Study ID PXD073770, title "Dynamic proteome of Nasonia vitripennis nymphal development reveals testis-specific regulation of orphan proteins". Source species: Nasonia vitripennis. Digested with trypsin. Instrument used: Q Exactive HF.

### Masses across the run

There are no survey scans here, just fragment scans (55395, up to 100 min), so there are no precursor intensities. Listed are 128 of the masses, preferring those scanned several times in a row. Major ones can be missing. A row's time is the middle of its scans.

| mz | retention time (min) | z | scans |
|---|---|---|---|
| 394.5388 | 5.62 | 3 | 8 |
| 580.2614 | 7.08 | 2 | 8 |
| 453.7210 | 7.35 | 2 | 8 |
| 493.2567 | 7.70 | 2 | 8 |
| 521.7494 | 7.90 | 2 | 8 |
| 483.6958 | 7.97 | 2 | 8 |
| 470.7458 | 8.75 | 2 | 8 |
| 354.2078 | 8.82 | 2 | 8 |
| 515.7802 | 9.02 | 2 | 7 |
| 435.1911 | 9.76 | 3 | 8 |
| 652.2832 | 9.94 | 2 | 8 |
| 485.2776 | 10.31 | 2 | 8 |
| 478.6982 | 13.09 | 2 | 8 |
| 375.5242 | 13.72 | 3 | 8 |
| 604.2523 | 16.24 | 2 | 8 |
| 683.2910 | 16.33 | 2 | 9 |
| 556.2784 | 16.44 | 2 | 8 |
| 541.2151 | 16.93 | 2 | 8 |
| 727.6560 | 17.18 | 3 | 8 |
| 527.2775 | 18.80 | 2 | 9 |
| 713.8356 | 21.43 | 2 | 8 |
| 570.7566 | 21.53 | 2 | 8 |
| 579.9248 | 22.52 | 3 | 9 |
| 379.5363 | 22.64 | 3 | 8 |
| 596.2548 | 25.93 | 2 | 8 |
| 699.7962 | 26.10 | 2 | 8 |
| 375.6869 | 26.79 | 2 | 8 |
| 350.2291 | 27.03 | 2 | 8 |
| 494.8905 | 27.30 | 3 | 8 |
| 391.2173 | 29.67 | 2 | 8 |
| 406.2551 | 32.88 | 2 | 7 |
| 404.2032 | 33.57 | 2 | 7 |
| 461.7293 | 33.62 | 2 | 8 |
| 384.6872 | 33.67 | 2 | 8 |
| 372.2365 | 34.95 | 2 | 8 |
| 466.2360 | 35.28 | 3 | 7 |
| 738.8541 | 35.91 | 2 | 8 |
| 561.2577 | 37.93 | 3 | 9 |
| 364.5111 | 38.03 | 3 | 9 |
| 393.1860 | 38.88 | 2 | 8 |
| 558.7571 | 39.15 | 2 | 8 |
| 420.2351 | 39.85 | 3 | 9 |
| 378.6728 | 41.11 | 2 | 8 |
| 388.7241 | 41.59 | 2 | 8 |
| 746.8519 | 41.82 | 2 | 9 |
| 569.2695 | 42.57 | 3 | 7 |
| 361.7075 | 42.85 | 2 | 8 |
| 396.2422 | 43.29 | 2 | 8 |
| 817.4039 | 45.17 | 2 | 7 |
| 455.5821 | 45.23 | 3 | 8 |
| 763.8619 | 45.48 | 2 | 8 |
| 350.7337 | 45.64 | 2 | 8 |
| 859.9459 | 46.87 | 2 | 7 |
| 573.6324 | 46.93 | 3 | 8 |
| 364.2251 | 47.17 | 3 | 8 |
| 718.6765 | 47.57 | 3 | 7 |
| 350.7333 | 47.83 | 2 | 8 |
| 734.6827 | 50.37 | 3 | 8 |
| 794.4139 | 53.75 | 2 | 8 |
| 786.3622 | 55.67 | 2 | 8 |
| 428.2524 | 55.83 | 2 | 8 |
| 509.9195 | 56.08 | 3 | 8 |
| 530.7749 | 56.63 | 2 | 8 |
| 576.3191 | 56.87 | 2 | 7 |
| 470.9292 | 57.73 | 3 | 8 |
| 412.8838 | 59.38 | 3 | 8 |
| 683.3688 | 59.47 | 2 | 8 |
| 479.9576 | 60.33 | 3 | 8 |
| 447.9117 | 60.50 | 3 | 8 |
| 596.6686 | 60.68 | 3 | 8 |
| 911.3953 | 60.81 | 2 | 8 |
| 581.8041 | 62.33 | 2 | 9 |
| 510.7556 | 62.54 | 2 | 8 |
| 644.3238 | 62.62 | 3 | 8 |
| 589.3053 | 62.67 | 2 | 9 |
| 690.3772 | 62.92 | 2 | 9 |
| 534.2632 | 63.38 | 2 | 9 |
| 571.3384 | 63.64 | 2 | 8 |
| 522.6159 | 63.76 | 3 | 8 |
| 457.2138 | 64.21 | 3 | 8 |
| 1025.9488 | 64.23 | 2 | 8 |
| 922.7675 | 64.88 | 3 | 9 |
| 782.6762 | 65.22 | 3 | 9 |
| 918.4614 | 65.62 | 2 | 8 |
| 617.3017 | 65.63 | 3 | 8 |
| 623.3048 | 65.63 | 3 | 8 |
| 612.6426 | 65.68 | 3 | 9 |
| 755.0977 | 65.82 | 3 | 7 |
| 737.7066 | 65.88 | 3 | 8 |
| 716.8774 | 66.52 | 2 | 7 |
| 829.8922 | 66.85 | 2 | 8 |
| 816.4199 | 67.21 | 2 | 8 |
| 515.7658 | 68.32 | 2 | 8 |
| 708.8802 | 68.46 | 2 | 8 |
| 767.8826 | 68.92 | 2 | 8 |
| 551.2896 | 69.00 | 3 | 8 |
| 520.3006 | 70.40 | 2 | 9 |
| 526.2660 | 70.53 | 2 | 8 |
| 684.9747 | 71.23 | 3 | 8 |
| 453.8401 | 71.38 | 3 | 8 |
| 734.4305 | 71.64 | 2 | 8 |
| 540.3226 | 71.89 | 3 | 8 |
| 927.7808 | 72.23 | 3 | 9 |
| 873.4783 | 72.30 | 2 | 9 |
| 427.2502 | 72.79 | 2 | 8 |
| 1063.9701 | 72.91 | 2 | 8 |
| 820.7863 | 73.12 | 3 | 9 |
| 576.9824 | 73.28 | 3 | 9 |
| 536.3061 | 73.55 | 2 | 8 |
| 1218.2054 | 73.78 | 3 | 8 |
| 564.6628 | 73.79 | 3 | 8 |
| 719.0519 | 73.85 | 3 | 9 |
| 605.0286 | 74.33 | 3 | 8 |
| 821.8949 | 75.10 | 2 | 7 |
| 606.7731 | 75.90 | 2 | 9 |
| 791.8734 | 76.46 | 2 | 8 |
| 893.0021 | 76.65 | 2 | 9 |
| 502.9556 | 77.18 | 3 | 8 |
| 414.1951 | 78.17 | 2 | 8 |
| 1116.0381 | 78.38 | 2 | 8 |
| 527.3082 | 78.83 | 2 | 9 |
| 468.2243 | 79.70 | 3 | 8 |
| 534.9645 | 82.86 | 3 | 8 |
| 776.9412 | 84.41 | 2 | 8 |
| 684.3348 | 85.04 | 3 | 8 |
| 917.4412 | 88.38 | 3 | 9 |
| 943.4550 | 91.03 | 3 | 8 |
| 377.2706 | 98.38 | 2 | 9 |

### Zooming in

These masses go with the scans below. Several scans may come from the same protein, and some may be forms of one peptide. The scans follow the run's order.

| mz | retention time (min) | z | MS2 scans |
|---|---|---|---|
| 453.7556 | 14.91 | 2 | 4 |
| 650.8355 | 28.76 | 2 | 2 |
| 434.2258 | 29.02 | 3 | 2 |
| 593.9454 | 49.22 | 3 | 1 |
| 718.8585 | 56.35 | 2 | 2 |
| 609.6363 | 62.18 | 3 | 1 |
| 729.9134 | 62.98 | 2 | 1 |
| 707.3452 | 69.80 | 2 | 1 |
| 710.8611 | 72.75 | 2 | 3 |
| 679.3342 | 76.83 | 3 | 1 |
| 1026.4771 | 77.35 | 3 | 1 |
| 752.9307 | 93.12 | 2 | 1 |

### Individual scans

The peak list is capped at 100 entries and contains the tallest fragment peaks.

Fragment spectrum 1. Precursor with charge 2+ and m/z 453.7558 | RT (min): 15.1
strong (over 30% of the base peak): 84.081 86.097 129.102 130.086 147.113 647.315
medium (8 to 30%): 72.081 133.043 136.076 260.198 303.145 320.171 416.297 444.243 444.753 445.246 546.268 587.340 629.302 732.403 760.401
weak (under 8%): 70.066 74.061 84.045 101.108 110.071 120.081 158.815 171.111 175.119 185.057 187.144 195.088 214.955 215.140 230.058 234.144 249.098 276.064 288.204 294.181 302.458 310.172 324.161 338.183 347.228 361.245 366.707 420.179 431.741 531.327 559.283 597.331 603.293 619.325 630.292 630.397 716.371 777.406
Explained peaks: 147.113 -> y1 +K, 260.198 -> y2 +L, 361.245 -> y3 +T, 587.340 -> y5 +PE, 320.171 -> b2 +YR, 546.268 -> b4 +PE, 647.315 -> b5 +T, 324.161 -> b5²⁺, 760.401 -> b6 +L, 129.102 -> y1-H2O, 130.086 -> y1-NH3, 303.145 -> b2-NH3, 629.302 -> b5-H2O, 630.292 -> b5-NH3, 732.403 -> a6, 444.753 -> precursor-H2O²⁺, 445.246 -> precursor-NH3²⁺, 187.144 -> int. TL-CO, 215.140 -> int. TL, 70.066 -> imm. P, 74.061 -> imm. T, 84.045 -> imm. E-H2O, 84.081 -> imm. K-NH3, 86.097 -> imm. L/I, 101.108 -> imm. K, 136.076 -> imm. Y
ID: YRPETLK
Confidence in the match: 95%
Protein: Neprilysin-2 (100115299, A0A7M7H5N6)

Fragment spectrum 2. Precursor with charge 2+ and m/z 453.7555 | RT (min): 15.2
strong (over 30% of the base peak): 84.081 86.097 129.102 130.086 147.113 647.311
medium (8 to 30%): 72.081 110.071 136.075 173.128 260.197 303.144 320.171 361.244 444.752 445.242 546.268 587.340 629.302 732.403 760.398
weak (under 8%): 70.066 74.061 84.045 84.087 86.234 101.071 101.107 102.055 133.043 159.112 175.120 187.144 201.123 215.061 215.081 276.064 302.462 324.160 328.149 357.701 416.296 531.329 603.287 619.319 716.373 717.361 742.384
Same precursor as scan 1 and at about the same time. Shared peaks include scan 1's b4, b5, b5²⁺, b6, y1, y2, y3 and y5.
Explained peaks: 147.113 -> y1 +K, 260.197 -> y2 +L, 361.244 -> y3 +T, 587.340 -> y5 +PE, 320.171 -> b2 +YR, 546.268 -> b4 +PE, 647.311 -> b5 +T, 324.160 -> b5²⁺, 760.398 -> b6 +L, 129.102 -> y1-H2O, 130.086 -> y1-NH3, 303.144 -> b2-NH3, 629.302 -> b5-H2O, 742.384 -> b6-H2O, 619.319 -> a5, 732.403 -> a6, 444.752 -> precursor-H2O²⁺, 445.242 -> precursor-NH3²⁺, 328.149 -> int. PET, 70.066 -> imm. P, 74.061 -> imm. T, 84.045 -> imm. E-H2O, 84.081 -> imm. K-NH3, 86.097 -> imm. L/I, 101.107 -> imm. K, 102.055 -> imm. E, 136.075 -> imm. Y
ID: YRPETLK
Confidence in the match: 98%
Protein: Neprilysin-2 (100115299, A0A7M7H5N6)

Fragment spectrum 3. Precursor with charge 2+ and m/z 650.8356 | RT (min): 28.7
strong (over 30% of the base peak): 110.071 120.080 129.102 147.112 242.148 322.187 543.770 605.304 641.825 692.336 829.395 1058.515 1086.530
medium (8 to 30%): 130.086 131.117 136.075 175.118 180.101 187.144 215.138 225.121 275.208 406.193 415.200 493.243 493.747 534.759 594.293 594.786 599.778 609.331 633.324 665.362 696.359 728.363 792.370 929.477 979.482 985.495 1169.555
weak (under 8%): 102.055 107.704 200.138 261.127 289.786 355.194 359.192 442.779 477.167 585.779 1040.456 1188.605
Explained peaks: 175.118 -> y1 +R, 322.187 -> y2 +F, 605.304 -> y5 +PGE, 692.336 -> y6 +S, 829.395 -> y7 +H, 415.200 -> y7²⁺, 985.495 -> y9 +GV, 493.243 -> y9²⁺, 1086.530 -> y10 +T, 543.770 -> y10²⁺, 594.293 -> y11²⁺ +T, 215.138 -> b2 +IT, 609.331 -> b6, 696.359 -> b7 +S, 979.482 -> b10 +PGE, 406.193 -> y7-H2O²⁺, 534.759 -> y10-H2O²⁺, 1169.555 -> y11-H2O, 585.779 -> y11-NH3²⁺, 355.194 -> b4-H2O, 187.144 -> a2, 641.825 -> precursor-H2O²⁺, 359.192 -> int. TTGV, 102.055 -> imm. E, 110.071 -> imm. H, 120.080 -> imm. F
ID: ITTGVHSPGEFR
Confidence in the match: 99%
Protein: Neprilysin-2 (100115299, A0A7M7H5N6)

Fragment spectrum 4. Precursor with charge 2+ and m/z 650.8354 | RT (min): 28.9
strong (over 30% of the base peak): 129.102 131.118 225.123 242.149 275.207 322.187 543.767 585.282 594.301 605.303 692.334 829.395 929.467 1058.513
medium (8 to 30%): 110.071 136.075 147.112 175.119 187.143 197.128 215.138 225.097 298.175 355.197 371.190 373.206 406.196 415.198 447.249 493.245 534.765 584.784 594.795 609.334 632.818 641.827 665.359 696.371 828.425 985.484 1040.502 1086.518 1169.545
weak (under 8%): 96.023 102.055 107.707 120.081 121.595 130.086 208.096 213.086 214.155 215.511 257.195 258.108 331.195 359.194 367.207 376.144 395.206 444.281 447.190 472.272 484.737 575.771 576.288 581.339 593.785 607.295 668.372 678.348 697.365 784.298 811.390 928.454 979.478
Same precursor as scan 3 and at about the same time. The peaks in common include scan 3's y6, y7, y7²⁺, y9, y9²⁺, y10, y10²⁺ and y11²⁺.
Explained peaks: 175.119 -> y1 +R, 322.187 -> y2 +F, 605.303 -> y5 +PGE, 692.334 -> y6 +S, 829.395 -> y7 +H, 415.198 -> y7²⁺, 928.454 -> y8 +V, 985.484 -> y9 +G, 493.245 -> y9²⁺, 1086.518 -> y10 +T, 543.767 -> y10²⁺, 594.301 -> y11²⁺ +T, 215.138 -> b2 +IT, 373.206 -> b4 +TG, 472.272 -> b5 +V, 609.334 -> b6 +H, 696.371 -> b7 +S, 979.478 -> b10 +PGE, 811.390 -> y7-H2O, 406.196 -> y7-H2O²⁺, 484.737 -> y9-NH3²⁺, 534.765 -> y10-H2O²⁺, 585.282 -> y11-H2O²⁺, 197.128 -> b2-H2O, 298.175 -> b3-H2O, 355.197 -> b4-H2O, 678.348 -> b7-H2O, 187.143 -> a2, 444.281 -> a5, 581.339 -> a6, 668.372 -> a7, 641.827 -> precursor-H2O²⁺, 225.097 -> int. HS, 359.194 -> int. TTGV, 395.206 -> int. TGVH, 102.055 -> imm. E, 110.071 -> imm. H, 120.081 -> imm. F
ID: ITTGVHSPGEFR
Confidence in the match: 99%
Protein: Neprilysin-2 (100115299, A0A7M7H5N6)
Likely co-fragmented peptide: LQETYAFGDKK, 2+, precursor 650.33. Ions: 147.112 -> y1, 242.149 -> b2, 275.207 -> y2, 371.190 -> b3, 665.359 -> y6, 828.425 -> y7, 929.467 -> y8, 1058.513 -> y9

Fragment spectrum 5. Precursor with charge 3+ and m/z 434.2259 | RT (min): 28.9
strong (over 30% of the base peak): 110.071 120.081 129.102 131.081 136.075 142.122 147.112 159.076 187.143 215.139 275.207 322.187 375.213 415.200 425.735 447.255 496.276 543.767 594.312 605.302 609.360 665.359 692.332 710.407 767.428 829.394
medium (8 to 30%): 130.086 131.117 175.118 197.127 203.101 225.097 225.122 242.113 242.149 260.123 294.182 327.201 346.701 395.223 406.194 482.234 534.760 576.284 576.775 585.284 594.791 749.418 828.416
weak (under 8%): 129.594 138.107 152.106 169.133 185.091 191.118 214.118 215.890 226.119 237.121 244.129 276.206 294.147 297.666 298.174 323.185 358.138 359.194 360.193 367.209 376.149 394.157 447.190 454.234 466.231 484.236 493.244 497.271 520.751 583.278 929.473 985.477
Same neutral mass as scan 4, in a different charge state and at about the same time. Recurring here: that scan's y2, y5, y6, y7, y7²⁺, y9, y9²⁺ and y10²⁺.
Explained peaks: 175.118 -> y1 +R, 322.187 -> y2 +F, 226.119 -> y3²⁺ +E, 605.302 -> y5 +PG, 692.332 -> y6 +S, 829.394 -> y7 +H, 415.200 -> y7²⁺, 985.477 -> y9 +GV, 493.244 -> y9²⁺, 543.767 -> y10²⁺ +T, 215.139 -> b2 +IT, 294.147 -> y5-H2O²⁺, 406.194 -> y7-H2O²⁺, 484.236 -> y9-H2O²⁺, 534.760 -> y10-H2O²⁺, 585.284 -> y11-H2O²⁺, 197.127 -> b2-H2O, 298.174 -> b3-H2O, 187.143 -> a2, 242.113 -> int. SPG, 110.071 -> imm. H, 120.081 -> imm. F
ID: ITTGVHSPGEFR
Confidence in the match: 99%
Protein: Neprilysin-2 (100115299, A0A7M7H5N6)
Likely co-fragmented peptide: TGTITTFK, 2+, precursor 434.74. Ions: 147.112 -> y1, 159.076 -> b2, 260.123 -> b3, 294.182 -> y2, 496.276 -> y4, 609.360 -> y5, 710.407 -> y6, 767.428 -> y7

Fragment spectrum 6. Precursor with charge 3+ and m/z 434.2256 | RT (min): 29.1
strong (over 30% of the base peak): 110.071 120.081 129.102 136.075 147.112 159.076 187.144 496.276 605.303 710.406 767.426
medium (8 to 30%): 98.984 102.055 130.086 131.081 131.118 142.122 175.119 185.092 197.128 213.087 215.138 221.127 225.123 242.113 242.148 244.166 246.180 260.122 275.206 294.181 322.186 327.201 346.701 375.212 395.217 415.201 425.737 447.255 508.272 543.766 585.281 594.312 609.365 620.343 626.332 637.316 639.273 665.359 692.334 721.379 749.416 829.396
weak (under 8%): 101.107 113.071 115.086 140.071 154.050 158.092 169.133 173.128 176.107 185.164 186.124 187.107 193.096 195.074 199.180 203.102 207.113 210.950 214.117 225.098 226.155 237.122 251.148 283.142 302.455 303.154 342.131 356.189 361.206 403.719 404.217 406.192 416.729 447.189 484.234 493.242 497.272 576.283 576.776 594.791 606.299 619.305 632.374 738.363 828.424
Same precursor as scan 5 and at about the same time. The peaks in common include scan 5's y1, y2, y5, y6, y7, y7²⁺, y9²⁺ and y10²⁺.
Explained peaks: 175.119 -> y1 +R, 322.186 -> y2 +F, 605.303 -> y5 +PGE, 303.154 -> y5²⁺, 692.334 -> y6 +S, 829.396 -> y7 +H, 415.201 -> y7²⁺, 493.242 -> y9²⁺ +GV, 543.766 -> y10²⁺ +T, 215.138 -> b2 +IT, 158.092 -> y1-NH3, 406.192 -> y7-H2O²⁺, 484.234 -> y9-H2O²⁺, 585.281 -> y11-H2O²⁺, 197.128 -> b2-H2O, 187.144 -> a2, 242.113 -> int. SPG, 102.055 -> imm. E, 110.071 -> imm. H, 120.081 -> imm. F
ID: ITTGVHSPGEFR
Confidence in the match: 99%
Protein: Neprilysin-2 (100115299, A0A7M7H5N6)
Likely co-fragmented peptide: TGTITTFK, 2+, precursor 434.74. Ions: 147.112 -> y1, 159.076 -> b2, 260.122 -> b3, 294.181 -> y2, 496.276 -> y4, 710.406 -> y6, 767.426 -> y7

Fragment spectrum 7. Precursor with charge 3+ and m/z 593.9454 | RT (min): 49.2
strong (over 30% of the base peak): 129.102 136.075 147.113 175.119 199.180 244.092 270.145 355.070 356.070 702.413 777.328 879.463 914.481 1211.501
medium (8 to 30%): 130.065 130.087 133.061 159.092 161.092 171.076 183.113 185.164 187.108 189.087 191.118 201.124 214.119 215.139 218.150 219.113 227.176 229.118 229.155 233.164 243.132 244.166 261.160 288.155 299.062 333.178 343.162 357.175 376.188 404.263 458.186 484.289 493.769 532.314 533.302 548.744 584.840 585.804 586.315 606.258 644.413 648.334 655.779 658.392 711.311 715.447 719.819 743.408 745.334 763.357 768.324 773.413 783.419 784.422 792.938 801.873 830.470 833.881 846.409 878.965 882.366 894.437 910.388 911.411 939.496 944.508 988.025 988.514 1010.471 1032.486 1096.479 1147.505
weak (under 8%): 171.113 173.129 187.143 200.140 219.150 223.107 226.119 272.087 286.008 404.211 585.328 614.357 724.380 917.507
Explained peaks: 147.113 -> y1 +K, 404.263 -> y3 +TR, 533.302 -> y4 +E, 648.334 -> y5 +D, 763.357 -> y6 +D, 910.388 -> y7 +M(ox), 1096.479 -> y8 +W, 548.744 -> y8²⁺, 1211.501 -> y9 +D, 606.258 -> y9²⁺, 655.779 -> y10²⁺ +V, 719.819 -> y11²⁺ +Q, 777.328 -> y12²⁺ +D, 833.881 -> y13²⁺ +L, 227.176 -> b2 +IL, 129.102 -> y1-H2O, 130.087 -> y1-NH3, 745.334 -> y6-H2O, 1147.505 -> y9-CH4SO, 711.311 -> y11-NH3²⁺, 768.324 -> y12-H2O²⁺, 801.873 -> y13-CH4SO²⁺, 199.180 -> a2, 343.162 -> int. DQV, 357.175 -> int. LDQ, 458.186 -> int. DQVD, 159.092 -> imm. W
ID: ILDQVDWM(ox)DDETRK
Confidence in the match: 99%
Protein: Neprilysin-2 (100115299, A0A7M7H5N6)

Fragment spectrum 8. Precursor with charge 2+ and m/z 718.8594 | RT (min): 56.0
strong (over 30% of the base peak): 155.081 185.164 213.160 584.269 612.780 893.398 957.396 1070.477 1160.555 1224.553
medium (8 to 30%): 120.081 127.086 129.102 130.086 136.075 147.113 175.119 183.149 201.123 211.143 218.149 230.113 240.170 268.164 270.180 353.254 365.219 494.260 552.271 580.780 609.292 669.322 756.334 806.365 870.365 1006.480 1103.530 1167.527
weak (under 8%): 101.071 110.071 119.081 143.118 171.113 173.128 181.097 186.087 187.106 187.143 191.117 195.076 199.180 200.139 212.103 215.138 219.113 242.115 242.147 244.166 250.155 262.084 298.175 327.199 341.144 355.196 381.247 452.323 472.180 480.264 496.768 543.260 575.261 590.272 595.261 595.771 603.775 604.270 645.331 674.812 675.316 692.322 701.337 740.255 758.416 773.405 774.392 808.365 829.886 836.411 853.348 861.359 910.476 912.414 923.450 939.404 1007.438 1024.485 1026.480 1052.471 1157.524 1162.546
Explained peaks: 147.113 -> y1 +K, 218.149 -> y2 +A, 365.219 -> y3 +F, 494.260 -> y4 +E, 609.292 -> y5 +D, 870.365 -> y7 +NM(ox), 957.396 -> y8 +S, 1070.477 -> y9 +L, 1167.527 -> y10 +P, 584.269 -> y10²⁺, 1224.553 -> y11 +G, 612.780 -> y11²⁺, 669.322 -> y12²⁺ +L, 213.160 -> b2 +VL, 270.180 -> b3 +G, 129.102 -> y1-H2O, 130.086 -> y1-NH3, 200.139 -> y2-H2O, 201.123 -> y2-NH3, 692.322 -> y6-CH4SO, 806.365 -> y7-CH4SO, 893.398 -> y8-CH4SO, 1006.480 -> y9-CH4SO, 1052.471 -> y9-H2O, 1103.530 -> y10-CH4SO, 552.271 -> y10-CH4SO²⁺, 575.261 -> y10-H2O²⁺, 1160.555 -> y11-CH4SO, 580.780 -> y11-CH4SO²⁺, 603.775 -> y11-H2O²⁺, 604.270 -> y11-NH3²⁺, 185.164 -> a2, 127.086 -> int. GP-CO, 143.118 -> int. LG-CO, 155.081 -> int. GP, 171.113 -> int. LG, 183.149 -> int. PL-CO, 191.117 -> int. FA-CO, 211.143 -> int. PL, 219.113 -> int. FA, 262.084 -> int. NM(ox), 268.164 -> int. LGP, 298.175 -> int. PLS, 355.196 -> int. GPLS, 381.247 -> int. LGPL, 120.081 -> imm. F
ID: VLGPLSNM(ox)DEFAK
Confidence in the match: 99%
Protein: Neprilysin-2 (100115299, A0A7M7H5N6)

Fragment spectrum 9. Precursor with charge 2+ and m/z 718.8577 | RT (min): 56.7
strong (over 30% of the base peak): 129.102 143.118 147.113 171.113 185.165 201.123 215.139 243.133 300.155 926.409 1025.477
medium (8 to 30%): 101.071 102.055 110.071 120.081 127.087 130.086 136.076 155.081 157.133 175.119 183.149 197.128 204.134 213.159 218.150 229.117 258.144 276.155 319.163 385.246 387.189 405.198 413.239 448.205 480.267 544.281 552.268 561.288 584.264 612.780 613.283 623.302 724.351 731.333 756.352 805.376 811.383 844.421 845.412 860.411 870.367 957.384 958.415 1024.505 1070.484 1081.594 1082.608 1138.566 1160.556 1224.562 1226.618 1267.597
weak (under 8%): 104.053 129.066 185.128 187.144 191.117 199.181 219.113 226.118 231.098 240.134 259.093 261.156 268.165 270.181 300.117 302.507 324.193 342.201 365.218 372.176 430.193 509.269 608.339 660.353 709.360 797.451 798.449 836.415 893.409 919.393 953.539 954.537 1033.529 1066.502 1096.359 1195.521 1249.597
The same precursor as scan 8. Shared peaks include scan 8's y1, y2, y3, y7, y9, y10²⁺, y11 and y11²⁺.
Explained peaks: 147.113 -> y1 +K, 218.150 -> y2 +A, 365.218 -> y3 +F, 870.367 -> y7, 1070.484 -> y9 +LS, 584.264 -> y10²⁺ +P, 1224.562 -> y11 +G, 612.780 -> y11²⁺, 213.159 -> b2 +VL, 270.181 -> b3 +G, 129.102 -> y1-H2O, 130.086 -> y1-NH3, 201.123 -> y2-NH3, 552.268 -> y10-CH4SO²⁺, 1160.556 -> y11-CH4SO, 185.165 -> a2, 102.055 -> imm. E, 104.053 -> imm. M, 120.081 -> imm. F, 613.283 -> y11²⁺ M+1
ID: VLGPLSNM(ox)DEFAK
Confidence in the match: 99%
Protein: Neprilysin-2 (100115299, A0A7M7H5N6)
Likely co-fragmented peptide: SSNKDQALLIGAGVTLHEAVK, 3+, precursor 717.73. Ions: 731.333 -> b7, 797.451 -> y7, 953.539 -> y9, 1081.594 -> y11

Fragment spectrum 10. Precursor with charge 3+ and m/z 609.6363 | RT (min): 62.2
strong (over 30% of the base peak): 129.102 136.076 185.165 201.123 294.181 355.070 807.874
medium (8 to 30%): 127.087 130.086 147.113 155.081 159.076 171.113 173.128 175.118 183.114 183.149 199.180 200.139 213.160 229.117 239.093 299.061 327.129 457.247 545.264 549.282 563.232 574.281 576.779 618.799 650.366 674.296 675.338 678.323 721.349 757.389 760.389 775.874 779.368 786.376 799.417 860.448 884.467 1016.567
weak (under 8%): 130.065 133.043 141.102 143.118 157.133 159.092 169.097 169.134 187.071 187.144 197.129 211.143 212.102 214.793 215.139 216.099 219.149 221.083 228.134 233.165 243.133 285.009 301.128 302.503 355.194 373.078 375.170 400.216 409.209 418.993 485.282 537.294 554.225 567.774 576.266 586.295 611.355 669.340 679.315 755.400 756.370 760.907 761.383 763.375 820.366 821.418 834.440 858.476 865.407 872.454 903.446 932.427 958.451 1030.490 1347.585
Compared with scan 8, the neutral mass is about 390.18 Da heavier. Recurring here: scan 8's b2 and y1. Shifted by that mass, divided by the ion's charge: that scan's y3 to 755.400 (y6 here), y8 to 1347.585 (y11 here), y10²⁺ to 779.368 (y13²⁺ here), y11²⁺ to 807.874 (y14²⁺ here).
Explained peaks: 147.113 -> y1 +K, 294.181 -> y2 +F, 409.209 -> y3 +D, 755.400 -> y6 +FAK, 1347.585 -> y11, 674.296 -> y11²⁺, 779.368 -> y13²⁺ +PL, 807.874 -> y14²⁺ +G, 213.160 -> b2 +VL, 129.102 -> y1-H2O, 130.086 -> y1-NH3, 775.874 -> y14-CH4SO²⁺, 185.165 -> a2, 355.194 -> int. GPLS
ID: VLGPLSNM(ox)DEFAKDFK
Confidence in the match: 99%
Protein: Neprilysin-2 (100115299, A0A7M7H5N6)

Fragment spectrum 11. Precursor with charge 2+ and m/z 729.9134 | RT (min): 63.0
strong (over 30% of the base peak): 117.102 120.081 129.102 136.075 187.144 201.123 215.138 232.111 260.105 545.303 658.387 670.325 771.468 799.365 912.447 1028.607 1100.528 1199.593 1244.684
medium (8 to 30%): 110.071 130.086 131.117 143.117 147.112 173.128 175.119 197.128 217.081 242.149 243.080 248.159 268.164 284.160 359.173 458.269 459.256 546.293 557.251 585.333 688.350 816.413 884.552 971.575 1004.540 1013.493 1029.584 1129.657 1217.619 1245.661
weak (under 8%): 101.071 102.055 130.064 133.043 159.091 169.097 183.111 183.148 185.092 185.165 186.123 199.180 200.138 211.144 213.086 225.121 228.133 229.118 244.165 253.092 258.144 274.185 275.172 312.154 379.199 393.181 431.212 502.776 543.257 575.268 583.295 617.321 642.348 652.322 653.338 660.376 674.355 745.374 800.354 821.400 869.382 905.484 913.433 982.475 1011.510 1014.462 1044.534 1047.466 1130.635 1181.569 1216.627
Explained peaks: 175.119 -> y1 +R, 458.269 -> y4 +PVS, 545.303 -> y5 +S, 658.387 -> y6 +I, 771.468 -> y7 +I, 884.552 -> y8 +L, 971.575 -> y9 +S, 1028.607 -> y10 +G, 1129.657 -> y11 +T, 1244.684 -> y12 +D, 215.138 -> b2 +IT, 431.212 -> b4 +DT, 575.268 -> b6 +GS, 688.350 -> b7 +L, 197.128 -> b2-H2O, 312.154 -> b3-H2O, 557.251 -> b6-H2O, 187.144 -> a2, 258.144 -> int. GSL, 284.160 -> int. SPV
ID: ITDTGSLIISPVSR
Confidence in the match: 99%
Protein: Contactin (A0A7M7Q6K3)
Likely co-fragmented peptide: VC(cam)VSTIESGFMTK, 2+, precursor 729.85. Ions: 147.112 -> y1, 248.159 -> y2, 260.105 -> b2, 359.173 -> b3, 379.199 -> y3, 670.325 -> y6, 799.365 -> y7, 912.447 -> y8, 1013.493 -> y9, 1100.528 -> y10, 1199.593 -> y11

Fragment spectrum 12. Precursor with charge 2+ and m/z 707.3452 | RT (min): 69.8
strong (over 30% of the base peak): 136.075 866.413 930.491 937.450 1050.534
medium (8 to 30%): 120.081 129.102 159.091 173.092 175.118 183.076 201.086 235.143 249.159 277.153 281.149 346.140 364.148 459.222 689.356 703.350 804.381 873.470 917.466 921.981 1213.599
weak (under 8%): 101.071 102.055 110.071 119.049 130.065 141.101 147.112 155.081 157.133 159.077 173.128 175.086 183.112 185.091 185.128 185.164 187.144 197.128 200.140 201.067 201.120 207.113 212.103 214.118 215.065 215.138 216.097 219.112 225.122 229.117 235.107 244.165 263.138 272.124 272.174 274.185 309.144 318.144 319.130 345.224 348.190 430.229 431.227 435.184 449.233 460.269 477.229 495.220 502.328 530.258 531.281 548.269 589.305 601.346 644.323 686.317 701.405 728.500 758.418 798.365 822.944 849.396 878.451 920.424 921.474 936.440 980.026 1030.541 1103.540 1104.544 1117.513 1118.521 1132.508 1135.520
Explained peaks: 175.118 -> y1 +R, 274.185 -> y2 +V, 460.269 -> y3 +W, 589.305 -> y4 +E, 703.350 -> y5 +N, 866.413 -> y6 +Y, 937.450 -> y7 +A, 1050.534 -> y8 +L, 1213.599 -> y9 +Y, 201.086 -> b2 +EA, 364.148 -> b3 +Y, 477.229 -> b4 +L, 548.269 -> b5 +A, 686.317 -> y5-NH3, 849.396 -> y6-NH3, 920.424 -> y7-NH3, 183.076 -> b2-H2O, 346.140 -> b3-H2O, 459.222 -> b4-H2O, 530.258 -> b5-H2O, 102.055 -> a1, 173.092 -> a2, 157.133 -> int. LA-CO, 185.128 -> int. LA, 207.113 -> int. AY-CO, 235.107 -> int. AY, 249.159 -> int. YL-CO, 277.153 -> int. YL, 348.190 -> int. AYL, 136.075 -> imm. Y, 159.091 -> imm. W
ID: EAYLAYNEWVR
Confidence in the match: 99%
Protein: Neprilysin-2 (100115299, A0A7M7H5N6)

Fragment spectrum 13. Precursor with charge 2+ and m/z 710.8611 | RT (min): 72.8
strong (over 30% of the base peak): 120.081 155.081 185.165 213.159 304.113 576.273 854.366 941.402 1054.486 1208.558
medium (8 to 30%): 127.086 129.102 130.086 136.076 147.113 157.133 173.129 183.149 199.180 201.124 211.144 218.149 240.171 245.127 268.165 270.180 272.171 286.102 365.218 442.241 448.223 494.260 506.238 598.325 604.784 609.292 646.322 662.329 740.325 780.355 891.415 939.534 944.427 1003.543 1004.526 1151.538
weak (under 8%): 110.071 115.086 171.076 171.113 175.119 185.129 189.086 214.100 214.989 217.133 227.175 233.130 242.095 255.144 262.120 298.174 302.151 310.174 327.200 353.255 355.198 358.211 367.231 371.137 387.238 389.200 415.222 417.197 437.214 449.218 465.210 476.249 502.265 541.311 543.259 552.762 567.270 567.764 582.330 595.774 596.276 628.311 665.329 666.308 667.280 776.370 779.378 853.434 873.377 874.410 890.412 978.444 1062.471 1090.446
Relative to scan 9, the neutral mass is about 15.99 Da lighter. The peaks in common include that scan's b2, b3, y1, y2 and y3. Moved by the same mass, divided by the ion's charge: that scan's y7 to 854.366, y9 to 1054.486, y10²⁺ to 576.273, y11 to 1208.558, y11²⁺ to 604.784.
Explained peaks: 147.113 -> y1 +K, 218.149 -> y2 +A, 365.218 -> y3 +F, 494.260 -> y4 +E, 609.292 -> y5 +D, 740.325 -> y6 +M, 854.366 -> y7 +N, 941.402 -> y8 +S, 1054.486 -> y9 +L, 1151.538 -> y10 +P, 576.273 -> y10²⁺, 1208.558 -> y11 +G, 604.784 -> y11²⁺, 213.159 -> b2 +VL, 270.180 -> b3 +G, 367.231 -> b4 +P, 129.102 -> y1-H2O, 130.086 -> y1-NH3, 201.124 -> y2-NH3, 476.249 -> y4-H2O, 567.270 -> y10-H2O²⁺, 567.764 -> y10-NH3²⁺, 595.774 -> y11-H2O²⁺, 596.276 -> y11-NH3²⁺, 185.165 -> a2, 127.086 -> int. GP-CO, 155.081 -> int. GP, 171.113 -> int. LG, 298.174 -> int. PLS, 355.198 -> int. GPLS, 543.259 -> int. PLSNM, 120.081 -> imm. F
ID: VLGPLSNMDEFAK
Confidence in the match: 99%
Protein: Neprilysin-2 (100115299, A0A7M7H5N6)
Likely co-fragmented peptide: LPGFYSDYM(ox)FNNGVSM(ox)PR, 3+, precursor 709.65. Ions: 175.119 -> y1, 211.144 -> b2, 268.165 -> b3, 272.171 -> y2, 506.238 -> y4, 662.329 -> y6, 665.329 -> b6, 776.370 -> y7, 780.355 -> b7, 890.412 -> y8, 1090.446 -> b9

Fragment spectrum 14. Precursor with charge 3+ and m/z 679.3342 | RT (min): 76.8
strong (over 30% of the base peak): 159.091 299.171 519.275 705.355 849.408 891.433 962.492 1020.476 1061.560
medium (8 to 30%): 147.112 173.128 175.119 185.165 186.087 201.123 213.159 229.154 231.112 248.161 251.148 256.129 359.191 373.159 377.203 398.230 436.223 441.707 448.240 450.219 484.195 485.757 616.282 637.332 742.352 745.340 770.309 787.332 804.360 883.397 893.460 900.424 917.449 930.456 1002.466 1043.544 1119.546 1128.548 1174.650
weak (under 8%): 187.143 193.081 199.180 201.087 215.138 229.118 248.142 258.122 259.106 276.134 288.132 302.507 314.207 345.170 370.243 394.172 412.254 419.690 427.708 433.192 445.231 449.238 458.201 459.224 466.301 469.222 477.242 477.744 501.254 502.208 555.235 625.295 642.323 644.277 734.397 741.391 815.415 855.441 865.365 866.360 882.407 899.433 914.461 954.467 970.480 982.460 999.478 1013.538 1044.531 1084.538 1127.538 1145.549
Explained peaks: 147.112 -> y1 +K, 248.161 -> y2 +T, 377.203 -> y3 +E, 448.240 -> y4 +A, 519.275 -> y5 +A, 705.355 -> y6 +W, 891.433 -> y7 +W, 1020.476 -> y8 +E, 1119.546 -> y9 +V, 954.467 -> y16²⁺, 276.134 -> b2 +QF, 804.360 -> b7, 917.449 -> b8 +L, 459.224 -> b8²⁺, 1145.549 -> b10 +VE, 359.191 -> y3-H2O, 1002.466 -> y8-H2O, 258.122 -> b2-H2O, 259.106 -> b2-NH3, 787.332 -> b7-NH3, 394.172 -> b7-NH3²⁺, 899.433 -> b8-H2O, 900.424 -> b8-NH3, 450.219 -> b8-H2O²⁺, 999.478 -> b9-NH3, 1127.538 -> b10-H2O, 248.142 -> a2, 185.165 -> int. LV-CO, 201.087 -> int. AE, 201.123 -> int. VE-CO, 213.159 -> int. LV, 229.118 -> int. VE, 458.201 -> int. WAAE, 484.195 -> int. EWW-H2O, 502.208 -> int. EWW, 159.091 -> imm. W
ID: QFDKNGNLVEWWAAETK
Confidence in the match: 99%
Protein: Neprilysin-2 (100115299, A0A7M7H5N6)

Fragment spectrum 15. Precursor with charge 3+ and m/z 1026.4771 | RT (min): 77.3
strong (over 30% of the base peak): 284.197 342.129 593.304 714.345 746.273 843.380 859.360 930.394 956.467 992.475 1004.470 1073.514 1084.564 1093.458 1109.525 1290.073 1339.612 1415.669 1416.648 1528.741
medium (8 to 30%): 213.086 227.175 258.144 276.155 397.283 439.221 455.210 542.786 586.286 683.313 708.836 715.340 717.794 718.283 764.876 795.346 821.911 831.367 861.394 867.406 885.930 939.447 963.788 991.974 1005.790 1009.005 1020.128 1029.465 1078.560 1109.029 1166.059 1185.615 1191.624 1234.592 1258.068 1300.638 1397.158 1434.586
Explained peaks: 276.155 -> y2 +EK, 439.221 -> y3 +Y, 586.286 -> y4 +F, 714.345 -> y5 +Q, 843.380 -> y6 +E, 956.467 -> y7 +L, 1084.564 -> y8 +K, 542.786 -> y8²⁺, 1185.615 -> y9 +T, 593.304 -> y9²⁺, 1300.638 -> y10 +D, 1415.669 -> y11 +D, 1528.741 -> y12 +L, 764.876 -> y12²⁺, 885.930 -> y14²⁺ +EL, 991.974 -> y16²⁺ +PD, 1073.514 -> y17²⁺ +Y, 1109.029 -> y18²⁺ +A, 963.788 -> y24³⁺, 746.273 -> b7, 859.360 -> b8 +I, 930.394 -> b9 +A, 1093.458 -> b10 +Y, 1434.586 -> b13 +PDE, 717.794 -> b13²⁺, 258.144 -> y2-H2O, 939.447 -> y7-NH3, 1029.465 -> b10-CH4SO, 718.283 -> a7, 831.367 -> a8, 1004.470 -> precursor-CH4SO³⁺, 1020.128 -> precursor-NH3³⁺, 213.086 -> int. PD, 227.175 -> int. LL, 342.129 -> int. PDE, 455.210 -> int. PDEL, 992.475 -> y16²⁺ M+1, 1109.525 -> y18²⁺ M+1
ID: ADSM(ox)STHIAYPDELLDDTKLEQFYEK picked at isotope +2
Confidence in the match: 98%
Protein: Neprilysin-2 (100115299, A0A7M7H5N6)

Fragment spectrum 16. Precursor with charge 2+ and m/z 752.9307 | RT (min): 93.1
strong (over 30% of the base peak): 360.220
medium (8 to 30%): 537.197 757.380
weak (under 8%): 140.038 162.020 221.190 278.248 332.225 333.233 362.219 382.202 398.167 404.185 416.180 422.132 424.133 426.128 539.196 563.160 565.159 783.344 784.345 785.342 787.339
Explained peaks: none made
ID: not identified

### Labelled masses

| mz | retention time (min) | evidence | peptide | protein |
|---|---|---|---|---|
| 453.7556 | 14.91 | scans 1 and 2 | YRPETLK | Neprilysin-2 (A0A7M7H5N6) |
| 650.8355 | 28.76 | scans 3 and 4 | ITTGVHSPGEFR | Neprilysin-2 (A0A7M7H5N6) |
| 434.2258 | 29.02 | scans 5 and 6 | ITTGVHSPGEFR | Neprilysin-2 (A0A7M7H5N6) |
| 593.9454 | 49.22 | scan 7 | ILDQVDWM(ox)DDETRK | Neprilysin-2 (A0A7M7H5N6) |
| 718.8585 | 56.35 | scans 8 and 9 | VLGPLSNM(ox)DEFAK | Neprilysin-2 (A0A7M7H5N6) |
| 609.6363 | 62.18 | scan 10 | VLGPLSNM(ox)DEFAKDFK | Neprilysin-2 (A0A7M7H5N6) |
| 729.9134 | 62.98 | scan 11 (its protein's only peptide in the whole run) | ITDTGSLIISPVSR | Contactin (A0A7M7Q6K3) (rests on one peptide) |
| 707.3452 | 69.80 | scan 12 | EAYLAYNEWVR | Neprilysin-2 (A0A7M7H5N6) |
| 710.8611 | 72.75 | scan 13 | VLGPLSNMDEFAK | Neprilysin-2 (A0A7M7H5N6) |
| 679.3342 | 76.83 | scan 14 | QFDKNGNLVEWWAAETK | Neprilysin-2 (A0A7M7H5N6) |
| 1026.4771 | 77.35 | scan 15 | ADSM(ox)STHIAYPDELLDDTKLEQFYEK picked at isotope +2 | Neprilysin-2 (A0A7M7H5N6) |
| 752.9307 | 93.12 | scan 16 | unlabelled | - |

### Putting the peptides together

- Scans 1, 2, 3, 4, 5, 6, 7, 8, 9, 10, 12, 13, 14 and 15: 8 peptides of Neprilysin-2 (100115299, A0A7M7H5N6). These scans cover residues 534-547, 553-578, 677-693, 737-747, 778-784 and 787-814 of its 830 residues.